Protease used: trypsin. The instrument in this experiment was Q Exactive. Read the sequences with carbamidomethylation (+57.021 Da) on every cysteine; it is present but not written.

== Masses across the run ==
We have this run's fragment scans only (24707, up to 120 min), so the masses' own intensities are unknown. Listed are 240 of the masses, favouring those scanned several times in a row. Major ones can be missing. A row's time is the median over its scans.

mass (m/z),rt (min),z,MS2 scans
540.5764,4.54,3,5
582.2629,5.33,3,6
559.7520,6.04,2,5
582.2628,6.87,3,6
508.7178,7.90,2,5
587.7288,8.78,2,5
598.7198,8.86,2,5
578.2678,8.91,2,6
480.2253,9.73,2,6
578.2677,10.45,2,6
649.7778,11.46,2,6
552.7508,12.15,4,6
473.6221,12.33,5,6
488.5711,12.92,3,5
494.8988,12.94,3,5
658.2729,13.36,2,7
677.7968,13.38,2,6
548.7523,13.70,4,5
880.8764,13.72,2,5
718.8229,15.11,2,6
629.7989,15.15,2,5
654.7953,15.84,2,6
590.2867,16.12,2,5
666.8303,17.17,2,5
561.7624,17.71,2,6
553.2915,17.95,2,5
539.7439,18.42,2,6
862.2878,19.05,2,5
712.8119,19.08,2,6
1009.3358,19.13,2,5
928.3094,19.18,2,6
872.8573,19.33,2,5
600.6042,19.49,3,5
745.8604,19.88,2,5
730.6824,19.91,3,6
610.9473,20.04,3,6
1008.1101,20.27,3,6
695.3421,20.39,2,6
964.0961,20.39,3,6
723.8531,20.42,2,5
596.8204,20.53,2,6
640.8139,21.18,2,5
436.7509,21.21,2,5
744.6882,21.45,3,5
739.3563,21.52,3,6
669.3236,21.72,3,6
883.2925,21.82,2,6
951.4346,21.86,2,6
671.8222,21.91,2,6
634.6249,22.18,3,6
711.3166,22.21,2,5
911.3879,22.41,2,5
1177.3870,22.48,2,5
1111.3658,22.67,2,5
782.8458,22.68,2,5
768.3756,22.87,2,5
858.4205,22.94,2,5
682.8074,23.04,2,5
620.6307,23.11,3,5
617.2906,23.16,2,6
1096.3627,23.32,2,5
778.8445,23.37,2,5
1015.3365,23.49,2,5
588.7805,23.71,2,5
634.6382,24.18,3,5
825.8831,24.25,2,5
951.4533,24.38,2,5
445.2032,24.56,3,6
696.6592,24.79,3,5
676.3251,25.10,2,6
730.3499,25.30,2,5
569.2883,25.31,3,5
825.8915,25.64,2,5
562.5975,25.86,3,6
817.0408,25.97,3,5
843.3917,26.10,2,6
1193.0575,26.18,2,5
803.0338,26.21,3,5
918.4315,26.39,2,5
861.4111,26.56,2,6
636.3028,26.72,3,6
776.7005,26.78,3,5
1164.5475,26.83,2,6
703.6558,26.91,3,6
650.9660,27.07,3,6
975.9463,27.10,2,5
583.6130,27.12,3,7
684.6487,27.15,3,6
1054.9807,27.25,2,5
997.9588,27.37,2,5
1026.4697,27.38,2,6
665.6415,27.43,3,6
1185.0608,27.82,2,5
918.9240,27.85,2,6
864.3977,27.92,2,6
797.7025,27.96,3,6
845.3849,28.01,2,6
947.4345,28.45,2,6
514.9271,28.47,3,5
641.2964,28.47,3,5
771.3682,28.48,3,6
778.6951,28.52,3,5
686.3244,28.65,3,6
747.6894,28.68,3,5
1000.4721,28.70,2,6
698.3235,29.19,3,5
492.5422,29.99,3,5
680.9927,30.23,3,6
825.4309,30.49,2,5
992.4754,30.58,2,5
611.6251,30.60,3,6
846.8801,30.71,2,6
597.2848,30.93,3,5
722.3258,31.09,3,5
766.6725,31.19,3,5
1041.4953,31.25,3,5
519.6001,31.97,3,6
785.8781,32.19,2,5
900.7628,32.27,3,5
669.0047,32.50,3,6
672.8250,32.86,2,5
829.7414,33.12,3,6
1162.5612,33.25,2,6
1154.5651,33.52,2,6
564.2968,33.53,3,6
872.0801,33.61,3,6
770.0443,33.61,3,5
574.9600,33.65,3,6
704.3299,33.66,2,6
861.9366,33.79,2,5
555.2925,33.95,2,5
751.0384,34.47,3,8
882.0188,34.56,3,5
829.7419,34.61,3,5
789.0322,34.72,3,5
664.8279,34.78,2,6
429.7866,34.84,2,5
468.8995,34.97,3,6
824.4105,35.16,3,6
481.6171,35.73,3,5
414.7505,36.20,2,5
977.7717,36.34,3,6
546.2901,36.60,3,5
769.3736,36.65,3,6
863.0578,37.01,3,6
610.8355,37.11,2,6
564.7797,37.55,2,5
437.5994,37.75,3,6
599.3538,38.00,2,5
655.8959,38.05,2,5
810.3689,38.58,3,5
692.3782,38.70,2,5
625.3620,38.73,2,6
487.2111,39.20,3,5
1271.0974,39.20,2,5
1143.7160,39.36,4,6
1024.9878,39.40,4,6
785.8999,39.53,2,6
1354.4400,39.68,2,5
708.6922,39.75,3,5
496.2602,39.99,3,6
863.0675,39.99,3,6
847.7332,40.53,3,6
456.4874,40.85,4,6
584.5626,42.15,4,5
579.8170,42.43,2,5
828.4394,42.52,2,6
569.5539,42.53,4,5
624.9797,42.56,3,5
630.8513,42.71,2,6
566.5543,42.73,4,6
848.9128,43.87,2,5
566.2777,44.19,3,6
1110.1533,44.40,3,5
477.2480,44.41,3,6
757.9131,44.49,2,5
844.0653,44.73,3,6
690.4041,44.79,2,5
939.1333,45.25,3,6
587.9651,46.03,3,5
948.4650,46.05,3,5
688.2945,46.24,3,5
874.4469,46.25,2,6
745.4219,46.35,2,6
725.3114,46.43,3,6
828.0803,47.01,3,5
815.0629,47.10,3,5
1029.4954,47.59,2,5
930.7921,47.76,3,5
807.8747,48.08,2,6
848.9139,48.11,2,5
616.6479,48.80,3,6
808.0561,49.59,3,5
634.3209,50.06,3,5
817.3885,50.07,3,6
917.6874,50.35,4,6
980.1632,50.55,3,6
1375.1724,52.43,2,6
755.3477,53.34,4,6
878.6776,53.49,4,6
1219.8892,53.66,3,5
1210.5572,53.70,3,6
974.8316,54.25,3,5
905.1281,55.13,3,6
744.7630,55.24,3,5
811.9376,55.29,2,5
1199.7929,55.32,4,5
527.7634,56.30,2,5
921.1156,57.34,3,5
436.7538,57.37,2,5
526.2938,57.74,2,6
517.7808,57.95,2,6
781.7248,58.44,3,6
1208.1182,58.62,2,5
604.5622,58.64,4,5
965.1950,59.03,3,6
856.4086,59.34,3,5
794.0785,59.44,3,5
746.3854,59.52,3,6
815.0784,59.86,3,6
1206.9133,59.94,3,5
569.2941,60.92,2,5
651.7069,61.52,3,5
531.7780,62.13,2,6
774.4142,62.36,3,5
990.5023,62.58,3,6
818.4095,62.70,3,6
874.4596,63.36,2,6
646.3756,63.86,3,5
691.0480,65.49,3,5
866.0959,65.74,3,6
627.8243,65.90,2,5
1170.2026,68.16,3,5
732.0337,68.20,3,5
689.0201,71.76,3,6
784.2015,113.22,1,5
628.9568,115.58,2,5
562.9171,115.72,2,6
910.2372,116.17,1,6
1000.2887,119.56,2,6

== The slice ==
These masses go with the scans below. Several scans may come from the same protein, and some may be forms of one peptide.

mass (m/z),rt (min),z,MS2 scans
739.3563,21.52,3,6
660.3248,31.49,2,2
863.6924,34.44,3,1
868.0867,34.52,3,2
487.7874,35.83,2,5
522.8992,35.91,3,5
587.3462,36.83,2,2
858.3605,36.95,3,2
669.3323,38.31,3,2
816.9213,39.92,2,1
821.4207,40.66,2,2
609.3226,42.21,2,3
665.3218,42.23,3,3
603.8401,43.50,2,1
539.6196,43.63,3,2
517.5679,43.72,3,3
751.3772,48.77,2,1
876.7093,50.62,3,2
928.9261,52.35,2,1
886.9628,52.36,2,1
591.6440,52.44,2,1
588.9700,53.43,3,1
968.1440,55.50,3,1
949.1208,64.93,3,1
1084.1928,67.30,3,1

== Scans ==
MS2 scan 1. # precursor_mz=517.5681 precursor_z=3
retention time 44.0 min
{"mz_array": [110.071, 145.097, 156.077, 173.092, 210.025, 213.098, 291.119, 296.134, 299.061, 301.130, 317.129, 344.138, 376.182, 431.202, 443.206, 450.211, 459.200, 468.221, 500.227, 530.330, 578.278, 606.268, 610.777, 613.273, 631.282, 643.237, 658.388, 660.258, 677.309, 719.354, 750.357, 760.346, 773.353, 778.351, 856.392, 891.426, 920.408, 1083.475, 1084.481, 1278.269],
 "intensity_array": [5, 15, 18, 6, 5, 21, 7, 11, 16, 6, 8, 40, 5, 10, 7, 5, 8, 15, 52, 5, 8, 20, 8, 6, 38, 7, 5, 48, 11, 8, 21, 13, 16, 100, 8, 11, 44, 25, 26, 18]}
Peptide candidates:
  TAGTHYFICGVMGH - very high
Peak annotations:
110.071 imm. H
145.097 a2
156.077 y1
173.092 b2
213.098 y2
296.134 int GTH
301.130 int HY
317.129 int CGV
344.138 y3
443.206 y4
450.211 b5-H2O
459.200 int GTHY
468.221 b5
500.227 y5
613.273 b6-H2O
631.282 b6
660.258 y6
750.357 a7
760.346 b7-H2O
778.351 b7
920.408 y8
1083.475 y9
1084.481 y9 M+1

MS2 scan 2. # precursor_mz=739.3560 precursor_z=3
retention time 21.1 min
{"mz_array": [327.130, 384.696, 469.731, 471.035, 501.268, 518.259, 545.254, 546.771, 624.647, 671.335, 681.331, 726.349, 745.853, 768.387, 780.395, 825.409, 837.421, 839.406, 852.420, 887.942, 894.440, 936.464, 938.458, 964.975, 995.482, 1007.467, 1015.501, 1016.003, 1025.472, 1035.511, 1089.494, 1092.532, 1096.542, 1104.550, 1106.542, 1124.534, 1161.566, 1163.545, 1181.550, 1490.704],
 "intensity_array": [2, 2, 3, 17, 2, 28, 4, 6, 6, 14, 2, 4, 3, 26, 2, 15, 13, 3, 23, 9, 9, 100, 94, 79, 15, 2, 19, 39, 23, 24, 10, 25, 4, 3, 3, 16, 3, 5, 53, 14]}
Peptide candidates:
  MAVDDFNLKYENEHSFKK picked at isotope +1 - very low
Peak annotations:
1163.545 y9-H2O
1181.550 y9

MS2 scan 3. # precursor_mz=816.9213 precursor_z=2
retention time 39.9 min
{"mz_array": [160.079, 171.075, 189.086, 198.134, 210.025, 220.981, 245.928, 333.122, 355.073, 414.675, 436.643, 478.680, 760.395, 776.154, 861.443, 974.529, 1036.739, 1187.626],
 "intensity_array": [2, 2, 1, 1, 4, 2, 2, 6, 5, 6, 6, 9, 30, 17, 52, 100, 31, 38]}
Peptide candidates:
  M[Oxidation]GQLNVLTGTQGEIR - high
Peak annotations:
333.122 b3
760.395 y7
861.443 y8
974.529 y9
1187.626 y11

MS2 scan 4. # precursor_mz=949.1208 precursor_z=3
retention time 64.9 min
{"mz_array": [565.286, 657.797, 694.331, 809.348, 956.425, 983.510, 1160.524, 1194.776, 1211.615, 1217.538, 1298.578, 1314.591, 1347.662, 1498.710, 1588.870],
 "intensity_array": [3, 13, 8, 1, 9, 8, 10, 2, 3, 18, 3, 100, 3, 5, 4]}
Peptide candidates:
  DAYENSETKPLVLAPGGFFDEGWFR - high
Peak annotations:
565.286 y4
657.797 y11(2+)
694.331 y5
809.348 y6
956.425 y7
1160.524 y9
1217.538 y10
1314.591 y11
1498.710 y13

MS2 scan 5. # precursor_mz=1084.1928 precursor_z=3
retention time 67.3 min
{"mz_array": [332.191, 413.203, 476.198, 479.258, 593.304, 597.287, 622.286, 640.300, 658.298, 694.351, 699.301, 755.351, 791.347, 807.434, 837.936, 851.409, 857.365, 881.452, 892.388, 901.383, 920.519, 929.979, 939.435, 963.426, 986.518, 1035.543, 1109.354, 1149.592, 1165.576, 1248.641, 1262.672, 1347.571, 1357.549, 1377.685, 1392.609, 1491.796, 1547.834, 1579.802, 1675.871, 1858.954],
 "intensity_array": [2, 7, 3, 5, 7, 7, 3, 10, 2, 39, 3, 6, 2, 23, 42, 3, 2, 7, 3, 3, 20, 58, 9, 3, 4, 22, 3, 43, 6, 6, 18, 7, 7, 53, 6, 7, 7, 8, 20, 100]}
Peptide candidates:
  DSTTASLDTANSDIPSPSLDLNDLITNFANK - very high
Peak annotations:
332.191 y3
413.203 int SDIP
476.198 b5
479.258 y4
593.304 y5
597.287 int PSPSLD
658.298 b7-H2O
694.351 y6
791.347 b8
807.434 y7
837.936 y15(2+)
881.452 y16(2+)
892.388 b9
920.519 y8
929.979 y17(2+)
963.426 b10
986.518 y18(2+)
1035.543 y9
1149.592 y10
1262.672 y11
1392.609 b14
1858.954 y17

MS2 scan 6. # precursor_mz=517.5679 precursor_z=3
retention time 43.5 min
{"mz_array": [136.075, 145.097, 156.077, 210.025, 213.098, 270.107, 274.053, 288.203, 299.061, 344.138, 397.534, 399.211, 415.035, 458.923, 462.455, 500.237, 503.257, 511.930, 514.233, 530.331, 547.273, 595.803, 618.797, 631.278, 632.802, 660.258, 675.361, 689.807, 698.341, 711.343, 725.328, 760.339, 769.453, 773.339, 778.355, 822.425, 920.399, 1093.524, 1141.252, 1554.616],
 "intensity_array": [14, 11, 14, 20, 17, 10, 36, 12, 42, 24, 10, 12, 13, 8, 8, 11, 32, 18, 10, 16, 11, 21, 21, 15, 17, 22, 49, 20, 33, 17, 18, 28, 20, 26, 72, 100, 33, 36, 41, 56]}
The same precursor as scan 1. Recurring here: that scan's b6, b7, y1, y2, y3, y5, y6 and y8.
Peptide candidates:
  TAGTHYFICGVMGH - very high
Peak annotations:
136.075 imm. Y
145.097 a2
156.077 y1
213.098 y2
344.138 y3
500.237 y5
631.278 b6
660.258 y6
689.807 y12(2+)
725.328 y13(2+)
760.339 b7-H2O
773.339 y7
778.355 b7
920.399 y8

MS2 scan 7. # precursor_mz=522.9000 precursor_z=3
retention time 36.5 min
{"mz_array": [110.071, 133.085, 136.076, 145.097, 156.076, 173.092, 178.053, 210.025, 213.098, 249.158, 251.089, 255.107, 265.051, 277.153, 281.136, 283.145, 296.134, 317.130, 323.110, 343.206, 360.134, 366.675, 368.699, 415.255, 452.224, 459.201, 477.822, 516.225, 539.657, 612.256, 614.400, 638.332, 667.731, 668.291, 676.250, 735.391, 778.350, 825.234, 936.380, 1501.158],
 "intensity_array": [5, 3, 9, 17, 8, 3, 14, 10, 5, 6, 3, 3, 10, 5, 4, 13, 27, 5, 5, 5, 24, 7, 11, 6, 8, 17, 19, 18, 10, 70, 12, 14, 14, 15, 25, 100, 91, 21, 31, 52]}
Compared with scan 1, the neutral mass is about 16.00 Da heavier. Recurring here: that scan's b2, b7, y1 and y2. Moved by the same mass: that scan's y3 to 360.134, y4 to 459.201, y5 to 516.225, y6 to 676.250.
Peptide candidates:
  TAGTHYFICGVM[Oxidation]GH - very high
Peak annotations:
110.071 imm. H
136.076 imm. Y
145.097 a2
156.076 y1
173.092 b2
213.098 y2
296.134 y3-CH4SO
317.130 int CGV
360.134 y3
452.224 y5-CH4SO
459.201 y4
516.225 y5
612.256 y6-CH4SO
676.250 y6
778.350 b7

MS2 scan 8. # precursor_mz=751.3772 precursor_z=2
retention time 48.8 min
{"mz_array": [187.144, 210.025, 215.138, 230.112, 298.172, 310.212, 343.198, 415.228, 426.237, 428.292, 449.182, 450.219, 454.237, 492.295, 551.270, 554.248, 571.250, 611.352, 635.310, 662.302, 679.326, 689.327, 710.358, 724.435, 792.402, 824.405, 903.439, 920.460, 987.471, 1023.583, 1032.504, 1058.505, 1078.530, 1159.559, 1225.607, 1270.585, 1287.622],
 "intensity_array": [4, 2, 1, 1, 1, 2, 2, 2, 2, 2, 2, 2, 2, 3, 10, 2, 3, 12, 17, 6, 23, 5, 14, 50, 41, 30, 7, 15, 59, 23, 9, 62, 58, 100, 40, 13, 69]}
Peptide candidates:
  TIQTAYNSMFLGR - very high
Peak annotations:
187.144 a2
215.138 b2
230.112 int QT
343.198 b3
426.237 b4-H2O
492.295 y4
635.310 y11-H2O(2+)
710.358 y6
792.402 b7
824.405 y7
987.471 y8
1058.505 y9
1159.559 y10
1270.585 y11-NH3
1287.622 y11
Probably mixed in: KNTAPVLLGEFGTQLQTTSDK/3 at m/z 750.07, with b4 415.228, y4 450.219, y5 551.270, b6 611.352, y6 679.326, b7 724.435, b10 1023.583, y10 1078.530, y11 1225.607

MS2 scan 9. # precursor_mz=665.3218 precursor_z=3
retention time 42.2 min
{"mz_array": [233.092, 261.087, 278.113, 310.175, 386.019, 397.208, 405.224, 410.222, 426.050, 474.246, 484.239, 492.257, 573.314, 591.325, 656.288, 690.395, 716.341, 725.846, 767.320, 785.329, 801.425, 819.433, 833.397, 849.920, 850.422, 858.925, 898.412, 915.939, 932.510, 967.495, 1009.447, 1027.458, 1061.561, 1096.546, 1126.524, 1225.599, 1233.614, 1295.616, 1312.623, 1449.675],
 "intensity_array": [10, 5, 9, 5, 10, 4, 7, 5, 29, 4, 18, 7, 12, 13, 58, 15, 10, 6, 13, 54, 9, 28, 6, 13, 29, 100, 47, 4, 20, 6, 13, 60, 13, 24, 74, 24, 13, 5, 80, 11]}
Peptide candidates:
  YNPGLHSVVELEGDSSYK - very high
Peak annotations:
261.087 b2-NH3
278.113 b2
310.175 y2
397.208 y3
405.224 int PGLH
484.239 y4
492.257 int PGLHS
591.325 int PGLHSV
656.288 y6
716.341 y13-H2O(2+)
767.320 y7-H2O
785.329 y7
849.920 y16-H2O(2+)
850.422 b8-H2O
858.925 y16(2+)
898.412 y8
915.939 y17(2+)
967.495 b9
1009.447 y9-H2O
1027.458 y9
1096.546 b10
1126.524 y10
1225.599 y11
1312.623 y12
1449.675 y13

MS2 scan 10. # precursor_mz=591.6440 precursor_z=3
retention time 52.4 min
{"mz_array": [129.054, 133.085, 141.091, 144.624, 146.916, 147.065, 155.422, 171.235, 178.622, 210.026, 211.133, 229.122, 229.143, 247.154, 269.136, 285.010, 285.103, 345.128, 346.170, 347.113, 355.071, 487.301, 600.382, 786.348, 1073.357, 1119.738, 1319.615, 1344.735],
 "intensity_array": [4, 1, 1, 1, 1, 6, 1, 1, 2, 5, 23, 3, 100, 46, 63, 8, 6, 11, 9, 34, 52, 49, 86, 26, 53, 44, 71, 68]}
Peptide candidates:
  ICPGVVSCADILAVAAR picked at isotope +1 - very low
Peak annotations:
487.301 y5
600.382 y6
1344.735 y13

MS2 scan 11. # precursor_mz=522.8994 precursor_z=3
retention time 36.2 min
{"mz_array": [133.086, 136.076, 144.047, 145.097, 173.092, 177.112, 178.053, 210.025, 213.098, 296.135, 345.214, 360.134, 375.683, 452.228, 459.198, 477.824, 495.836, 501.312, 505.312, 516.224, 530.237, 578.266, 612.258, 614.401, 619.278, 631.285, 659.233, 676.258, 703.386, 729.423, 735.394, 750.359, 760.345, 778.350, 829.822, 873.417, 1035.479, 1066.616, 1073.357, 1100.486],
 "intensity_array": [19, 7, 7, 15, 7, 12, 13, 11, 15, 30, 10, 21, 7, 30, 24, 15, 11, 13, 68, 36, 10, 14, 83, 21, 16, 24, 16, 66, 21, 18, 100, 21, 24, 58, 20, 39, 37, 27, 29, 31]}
The same precursor as scan 7 and at about the same time. Shared peaks include scan 7's b2, b7, y2, y3, y4, y5 and y6.
Peptide candidates:
  TAGTHYFICGVM[Oxidation]GH - very high
Peak annotations:
136.076 imm. Y
145.097 a2
173.092 b2
213.098 y2
296.135 y3-CH4SO
360.134 y3
452.228 y5-CH4SO
459.198 y4
516.224 y5
612.258 y6-CH4SO
631.285 b6
676.258 y6
750.359 a7
760.345 b7-H2O
778.350 b7
873.417 b8-H2O
1035.479 y9-CH4SO

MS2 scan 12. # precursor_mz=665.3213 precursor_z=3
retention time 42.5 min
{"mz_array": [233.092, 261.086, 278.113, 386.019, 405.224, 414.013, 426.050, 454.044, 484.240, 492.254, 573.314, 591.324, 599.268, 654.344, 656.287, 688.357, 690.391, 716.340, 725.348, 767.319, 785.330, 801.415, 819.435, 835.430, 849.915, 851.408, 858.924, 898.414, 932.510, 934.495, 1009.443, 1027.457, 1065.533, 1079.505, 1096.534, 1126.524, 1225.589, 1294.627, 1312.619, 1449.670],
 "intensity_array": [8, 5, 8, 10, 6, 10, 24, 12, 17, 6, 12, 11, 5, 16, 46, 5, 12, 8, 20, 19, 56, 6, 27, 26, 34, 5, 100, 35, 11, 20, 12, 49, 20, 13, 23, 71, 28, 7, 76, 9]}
The same precursor as scan 9 and at about the same time. The peaks in common include scan 9's y7, y8, y9, y10, y11, y12, y13 and y16(2+).
Peptide candidates:
  YNPGLHSVVELEGDSSYK - very high
Peak annotations:
261.086 b2-NH3
278.113 b2
405.224 int PGLH
484.240 y4
492.254 int PGLHS
591.324 int PGLHSV
599.268 y5
656.287 y6
716.340 y13-H2O(2+)
725.348 y13(2+)
767.319 y7-H2O
785.330 y7
849.915 y16-H2O(2+)
851.408 b8-NH3
858.924 y16(2+)
898.414 y8
1009.443 y9-H2O
1027.457 y9
1079.505 b10-NH3
1096.534 b10
1126.524 y10
1225.589 y11
1312.619 y12
1449.670 y13

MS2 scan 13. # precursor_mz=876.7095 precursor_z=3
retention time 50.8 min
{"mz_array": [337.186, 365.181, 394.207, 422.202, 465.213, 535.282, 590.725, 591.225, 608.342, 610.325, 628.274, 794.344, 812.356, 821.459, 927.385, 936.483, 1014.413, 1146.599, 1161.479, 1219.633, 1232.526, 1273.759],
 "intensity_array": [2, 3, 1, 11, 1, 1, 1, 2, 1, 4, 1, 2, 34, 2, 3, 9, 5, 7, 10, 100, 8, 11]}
Peptide candidates:
  NNFNCDFAGTGVVAFSDPSYGTCK - high
Peak annotations:
465.213 y4
628.274 y5
794.344 y7-H2O
812.356 y7
927.385 y8
1014.413 y9
1161.479 y10
1232.526 y11

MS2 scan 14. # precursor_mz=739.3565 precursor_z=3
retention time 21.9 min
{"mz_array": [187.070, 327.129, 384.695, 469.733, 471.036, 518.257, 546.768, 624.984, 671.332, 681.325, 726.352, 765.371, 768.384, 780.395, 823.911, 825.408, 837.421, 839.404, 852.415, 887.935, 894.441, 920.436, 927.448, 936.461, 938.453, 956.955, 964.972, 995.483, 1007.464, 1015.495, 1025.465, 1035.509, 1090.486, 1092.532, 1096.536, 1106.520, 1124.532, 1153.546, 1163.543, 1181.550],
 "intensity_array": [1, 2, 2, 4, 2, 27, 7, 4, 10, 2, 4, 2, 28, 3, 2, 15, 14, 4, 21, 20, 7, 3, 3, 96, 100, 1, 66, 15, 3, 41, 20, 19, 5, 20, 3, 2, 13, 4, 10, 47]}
Peptide candidates: unknown

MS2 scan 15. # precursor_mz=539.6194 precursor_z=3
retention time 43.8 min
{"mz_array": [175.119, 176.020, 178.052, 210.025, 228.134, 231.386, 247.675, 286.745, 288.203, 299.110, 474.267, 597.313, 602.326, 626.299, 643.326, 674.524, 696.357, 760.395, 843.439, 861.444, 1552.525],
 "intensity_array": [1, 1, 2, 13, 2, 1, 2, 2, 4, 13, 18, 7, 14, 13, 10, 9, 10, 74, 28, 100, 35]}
Peptide candidates:
  MGQLNVLTGTQGEIR - very high
Peak annotations:
175.119 y1
228.134 int LN
288.203 y2
474.267 y4
602.326 y5
626.299 b6-NH3
643.326 b6
760.395 y7
843.439 y8-H2O
861.444 y8

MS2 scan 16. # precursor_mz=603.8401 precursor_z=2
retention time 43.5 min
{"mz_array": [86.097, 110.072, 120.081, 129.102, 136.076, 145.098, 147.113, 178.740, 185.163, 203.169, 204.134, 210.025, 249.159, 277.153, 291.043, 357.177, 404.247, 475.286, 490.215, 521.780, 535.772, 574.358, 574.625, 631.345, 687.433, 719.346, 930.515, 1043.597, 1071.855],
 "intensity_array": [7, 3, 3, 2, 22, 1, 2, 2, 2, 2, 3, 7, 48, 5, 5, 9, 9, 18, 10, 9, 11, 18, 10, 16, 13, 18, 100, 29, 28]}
Peptide candidates:
  YIDQLVAGSLK - very high
Peak annotations:
86.097 imm. L/I
129.102 y1-H2O
136.076 imm. Y
147.113 y1
249.159 a2
277.153 b2
357.177 int IDQ
404.247 y4
475.286 y5
574.358 y6
687.433 y7
930.515 y9
1043.597 y10

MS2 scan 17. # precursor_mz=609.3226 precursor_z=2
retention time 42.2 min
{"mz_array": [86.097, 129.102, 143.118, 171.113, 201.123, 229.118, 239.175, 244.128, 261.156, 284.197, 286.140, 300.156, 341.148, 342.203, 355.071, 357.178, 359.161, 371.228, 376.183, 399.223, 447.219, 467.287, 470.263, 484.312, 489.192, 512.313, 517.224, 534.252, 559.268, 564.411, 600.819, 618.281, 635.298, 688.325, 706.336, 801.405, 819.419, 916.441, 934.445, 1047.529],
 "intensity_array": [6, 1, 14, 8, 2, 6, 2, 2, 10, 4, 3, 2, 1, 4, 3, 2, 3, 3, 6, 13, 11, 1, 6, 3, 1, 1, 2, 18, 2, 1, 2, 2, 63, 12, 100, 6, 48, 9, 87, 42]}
Peptide candidates:
  GILDLATSADNK - very high
Peak annotations:
86.097 imm. L/I
129.102 y1-H2O
143.118 a2
171.113 b2
201.123 int LD-CO
229.118 int LD
244.128 y2-NH3
261.156 y2
284.197 b3
300.156 int DLA
342.203 int ILD
371.228 a4
376.183 y3
399.223 b4
447.219 y4
517.224 y5-NH3
534.252 y5
635.298 y6
688.325 y7-H2O
706.336 y7
801.405 y8-H2O
819.419 y8
916.441 y9-H2O
934.445 y9
1047.529 y10

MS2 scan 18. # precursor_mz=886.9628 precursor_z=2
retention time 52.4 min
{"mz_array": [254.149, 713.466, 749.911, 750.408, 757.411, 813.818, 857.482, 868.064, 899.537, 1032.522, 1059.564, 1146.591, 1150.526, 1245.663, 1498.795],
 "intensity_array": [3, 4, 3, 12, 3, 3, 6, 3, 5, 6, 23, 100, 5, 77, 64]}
Peptide candidates:
  ICPGVVSCADILAVAAR picked at isotope +1 - high
Peak annotations:
254.149 int PGV
713.466 y7
749.911 y15(2+)
750.408 y15(2+) M+1
899.537 y9
1059.564 y10
1146.591 y11
1245.663 y12
1498.795 y15

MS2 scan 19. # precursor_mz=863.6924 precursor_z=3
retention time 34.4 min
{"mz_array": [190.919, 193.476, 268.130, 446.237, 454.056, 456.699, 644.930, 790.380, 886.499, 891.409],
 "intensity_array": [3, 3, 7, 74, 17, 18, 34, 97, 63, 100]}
Peptide candidates:
  M[Oxidation]HSLGGTCDFDGTATMTTQDPSSR - low
  MHSLGGTCDFDGTATM[Oxidation]TTQDPSSR - very low
The peaks do not settle the modification site.
Peak annotations under the best match:
446.237 y4
790.380 y7
891.409 y8

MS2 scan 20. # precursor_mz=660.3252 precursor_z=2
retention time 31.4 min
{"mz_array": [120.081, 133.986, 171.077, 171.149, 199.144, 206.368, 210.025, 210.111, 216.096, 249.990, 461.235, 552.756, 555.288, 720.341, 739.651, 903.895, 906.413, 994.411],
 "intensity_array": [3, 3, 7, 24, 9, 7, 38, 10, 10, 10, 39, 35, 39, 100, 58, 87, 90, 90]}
Peptide candidates:
  VVNTWCVANEK - high
Peak annotations:
171.149 a2
199.144 b2
461.235 y4
720.341 y6
906.413 y7

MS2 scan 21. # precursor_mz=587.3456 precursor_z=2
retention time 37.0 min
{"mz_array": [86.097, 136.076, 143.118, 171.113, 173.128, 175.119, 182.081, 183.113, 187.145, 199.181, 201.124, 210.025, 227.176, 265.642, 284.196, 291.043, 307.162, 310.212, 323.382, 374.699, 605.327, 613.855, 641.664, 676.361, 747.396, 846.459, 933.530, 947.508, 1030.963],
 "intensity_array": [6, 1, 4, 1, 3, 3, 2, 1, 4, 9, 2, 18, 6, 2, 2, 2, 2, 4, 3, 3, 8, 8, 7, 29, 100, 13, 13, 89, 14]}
Peptide candidates:
  ILTVAATTIDR - very high
Peak annotations:
86.097 imm. L/I
143.118 int VA-CO
171.113 int VA
173.128 int TV-CO
175.119 y1
183.113 int TV-H2O
199.181 a2
201.124 int TV
227.176 b2
310.212 b3-H2O
605.327 y5
676.361 y6
747.396 y7
846.459 y8
947.508 y9

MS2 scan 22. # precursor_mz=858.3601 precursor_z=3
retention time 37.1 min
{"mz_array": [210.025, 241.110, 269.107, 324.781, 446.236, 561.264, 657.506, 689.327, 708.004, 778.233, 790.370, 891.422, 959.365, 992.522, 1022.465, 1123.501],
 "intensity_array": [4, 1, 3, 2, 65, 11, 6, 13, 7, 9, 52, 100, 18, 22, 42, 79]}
Peptide candidates:
  MHSLGGTCDFDGTATMTTQDPSSR - high
Peak annotations:
241.110 a2
269.107 b2
446.236 y4
561.264 y5
689.327 y6
790.370 y7
891.422 y8
959.365 b9
1022.465 y9
1123.501 y10

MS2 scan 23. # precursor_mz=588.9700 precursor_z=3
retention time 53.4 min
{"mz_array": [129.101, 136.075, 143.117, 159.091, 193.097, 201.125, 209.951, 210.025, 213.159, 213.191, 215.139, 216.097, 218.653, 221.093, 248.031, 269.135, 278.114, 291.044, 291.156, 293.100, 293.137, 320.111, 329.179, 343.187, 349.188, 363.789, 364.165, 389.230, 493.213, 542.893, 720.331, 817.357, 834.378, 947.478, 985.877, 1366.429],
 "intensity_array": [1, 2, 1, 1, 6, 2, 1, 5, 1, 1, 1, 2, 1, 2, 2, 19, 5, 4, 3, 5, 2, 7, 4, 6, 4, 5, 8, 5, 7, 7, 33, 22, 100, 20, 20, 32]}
Peptide candidates:
  GYGVITNIINGGIECGK - high
Peak annotations:
129.101 y1-H2O
136.075 imm. Y
193.097 a2
213.159 int VI
215.139 int IT
216.097 int TN
221.093 b2
278.114 b3
364.165 y3
493.213 y4
720.331 y7
817.357 y8-NH3
834.378 y8
947.478 y9

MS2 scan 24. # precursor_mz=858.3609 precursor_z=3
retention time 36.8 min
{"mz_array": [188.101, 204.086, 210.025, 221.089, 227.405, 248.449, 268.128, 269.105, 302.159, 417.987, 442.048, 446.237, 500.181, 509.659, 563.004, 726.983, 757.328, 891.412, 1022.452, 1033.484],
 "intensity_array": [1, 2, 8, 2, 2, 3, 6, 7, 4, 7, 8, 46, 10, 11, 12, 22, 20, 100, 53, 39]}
Same precursor as scan 22 and at about the same time. Shared peaks include that scan's b2, y4, y8 and y9.
Peptide candidates:
  MHSLGGTCDFDGTATMTTQDPSSR - low
Peak annotations:
269.105 b2
446.237 y4
891.412 y8
1022.452 y9

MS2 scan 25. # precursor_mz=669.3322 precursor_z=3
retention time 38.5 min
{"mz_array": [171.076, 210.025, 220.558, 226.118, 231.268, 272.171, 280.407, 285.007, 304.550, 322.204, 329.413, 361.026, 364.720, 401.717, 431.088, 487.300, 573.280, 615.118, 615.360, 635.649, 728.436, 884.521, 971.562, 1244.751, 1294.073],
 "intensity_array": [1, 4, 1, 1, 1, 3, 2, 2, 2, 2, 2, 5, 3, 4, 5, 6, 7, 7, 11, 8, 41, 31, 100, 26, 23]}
Peptide candidates:
  TPSASCCSALSGVLQSKPR - high
Peak annotations:
272.171 y2
364.720 y6(2+)
487.300 y4
615.360 y5
635.649 y18(3+)
728.436 y6
884.521 y8
971.562 y9

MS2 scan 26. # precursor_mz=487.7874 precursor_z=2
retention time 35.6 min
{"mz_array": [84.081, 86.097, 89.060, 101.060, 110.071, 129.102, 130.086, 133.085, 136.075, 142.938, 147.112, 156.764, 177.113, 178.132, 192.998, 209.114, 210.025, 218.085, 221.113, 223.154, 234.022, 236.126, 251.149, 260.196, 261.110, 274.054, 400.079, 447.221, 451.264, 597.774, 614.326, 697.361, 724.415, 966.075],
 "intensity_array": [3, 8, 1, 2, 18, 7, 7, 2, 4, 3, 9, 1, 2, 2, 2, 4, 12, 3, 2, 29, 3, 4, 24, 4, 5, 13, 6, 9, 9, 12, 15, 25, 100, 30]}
Peptide candidates:
  HLSIYTIK - high
Peak annotations:
84.081 imm. K-NH3
86.097 imm. L/I
110.071 imm. H
129.102 y1-H2O
130.086 y1-NH3
136.075 imm. Y
147.112 y1
223.154 a2
251.149 b2
260.196 y2
451.264 b4
614.326 b5
697.361 b6-H2O
724.415 y6

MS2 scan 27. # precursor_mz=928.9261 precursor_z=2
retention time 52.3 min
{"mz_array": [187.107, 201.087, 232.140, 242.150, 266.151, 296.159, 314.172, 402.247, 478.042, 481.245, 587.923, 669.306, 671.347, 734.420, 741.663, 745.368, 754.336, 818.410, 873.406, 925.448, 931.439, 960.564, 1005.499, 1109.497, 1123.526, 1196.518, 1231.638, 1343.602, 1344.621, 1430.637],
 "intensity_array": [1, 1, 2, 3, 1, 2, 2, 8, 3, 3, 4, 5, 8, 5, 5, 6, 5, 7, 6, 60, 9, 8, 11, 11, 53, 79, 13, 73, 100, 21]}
Peptide candidates:
  GLAANSFSMCFGPDGIGR - very high
Peak annotations:
232.140 y2
242.150 b3
402.247 y4
671.347 y7
818.410 y8
1109.497 y10
1196.518 y11
1343.602 y12
1430.637 y13

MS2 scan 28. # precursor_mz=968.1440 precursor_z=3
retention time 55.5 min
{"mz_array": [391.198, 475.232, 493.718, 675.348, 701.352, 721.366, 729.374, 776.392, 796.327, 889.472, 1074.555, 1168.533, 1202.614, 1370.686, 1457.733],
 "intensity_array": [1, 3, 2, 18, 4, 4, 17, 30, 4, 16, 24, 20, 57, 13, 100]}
Peptide candidates:
  AGGSSLDIVVSESGWPSAGAGQLTSIDNAR - high
Peak annotations:
475.232 y4
675.348 y6
701.352 b8
729.374 y15(2+)
776.392 y7
889.472 y8
1074.555 y10
1202.614 b13
1457.733 y15

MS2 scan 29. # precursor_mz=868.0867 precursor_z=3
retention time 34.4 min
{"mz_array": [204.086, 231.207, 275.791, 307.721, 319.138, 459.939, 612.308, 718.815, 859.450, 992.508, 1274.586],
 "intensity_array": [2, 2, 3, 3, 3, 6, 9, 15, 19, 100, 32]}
Peptide candidates: none found

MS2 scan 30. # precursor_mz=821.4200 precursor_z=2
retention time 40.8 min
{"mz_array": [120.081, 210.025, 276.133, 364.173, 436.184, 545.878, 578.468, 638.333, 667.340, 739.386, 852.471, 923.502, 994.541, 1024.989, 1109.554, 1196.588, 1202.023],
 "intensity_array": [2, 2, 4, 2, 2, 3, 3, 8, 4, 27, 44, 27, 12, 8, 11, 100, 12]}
Peptide candidates:
  GLFQSDAALTTSTTTK - high
Peak annotations:
120.081 imm. F
276.133 int FQ
638.333 y6
739.386 y7
852.471 y8
923.502 y9
994.541 y10
1109.554 y11
1196.588 y12

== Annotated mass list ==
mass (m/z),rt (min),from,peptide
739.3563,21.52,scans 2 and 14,MAVDDFNLKYENEHSFKK picked at isotope +1 (only a guess)
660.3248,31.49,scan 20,VVNTWCVANEK
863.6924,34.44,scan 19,M[Oxidation]HSLGGTCDFDGTATMTTQDPSSR (only a guess)
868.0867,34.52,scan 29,unknown
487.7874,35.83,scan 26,HLSIYTIK
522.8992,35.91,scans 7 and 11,TAGTHYFICGVM[Oxidation]GH
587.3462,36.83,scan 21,ILTVAATTIDR
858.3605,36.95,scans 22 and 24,MHSLGGTCDFDGTATMTTQDPSSR
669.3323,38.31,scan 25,TPSASCCSALSGVLQSKPR
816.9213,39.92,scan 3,M[Oxidation]GQLNVLTGTQGEIR
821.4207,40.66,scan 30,GLFQSDAALTTSTTTK
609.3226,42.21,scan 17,GILDLATSADNK
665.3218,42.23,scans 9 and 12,YNPGLHSVVELEGDSSYK
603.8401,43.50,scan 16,YIDQLVAGSLK
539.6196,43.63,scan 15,MGQLNVLTGTQGEIR
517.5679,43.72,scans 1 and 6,TAGTHYFICGVMGH
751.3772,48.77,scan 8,TIQTAYNSMFLGR
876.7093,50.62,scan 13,NNFNCDFAGTGVVAFSDPSYGTCK
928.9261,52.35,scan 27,GLAANSFSMCFGPDGIGR
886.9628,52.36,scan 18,ICPGVVSCADILAVAAR picked at isotope +1
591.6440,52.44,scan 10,ICPGVVSCADILAVAAR picked at isotope +1 (only a guess)
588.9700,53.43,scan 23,GYGVITNIINGGIECGK
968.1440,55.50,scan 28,AGGSSLDIVVSESGWPSAGAGQLTSIDNAR
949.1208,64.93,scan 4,DAYENSETKPLVLAPGGFFDEGWFR
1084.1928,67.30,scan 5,DSTTASLDTANSDIPSPSLDLNDLITNFANK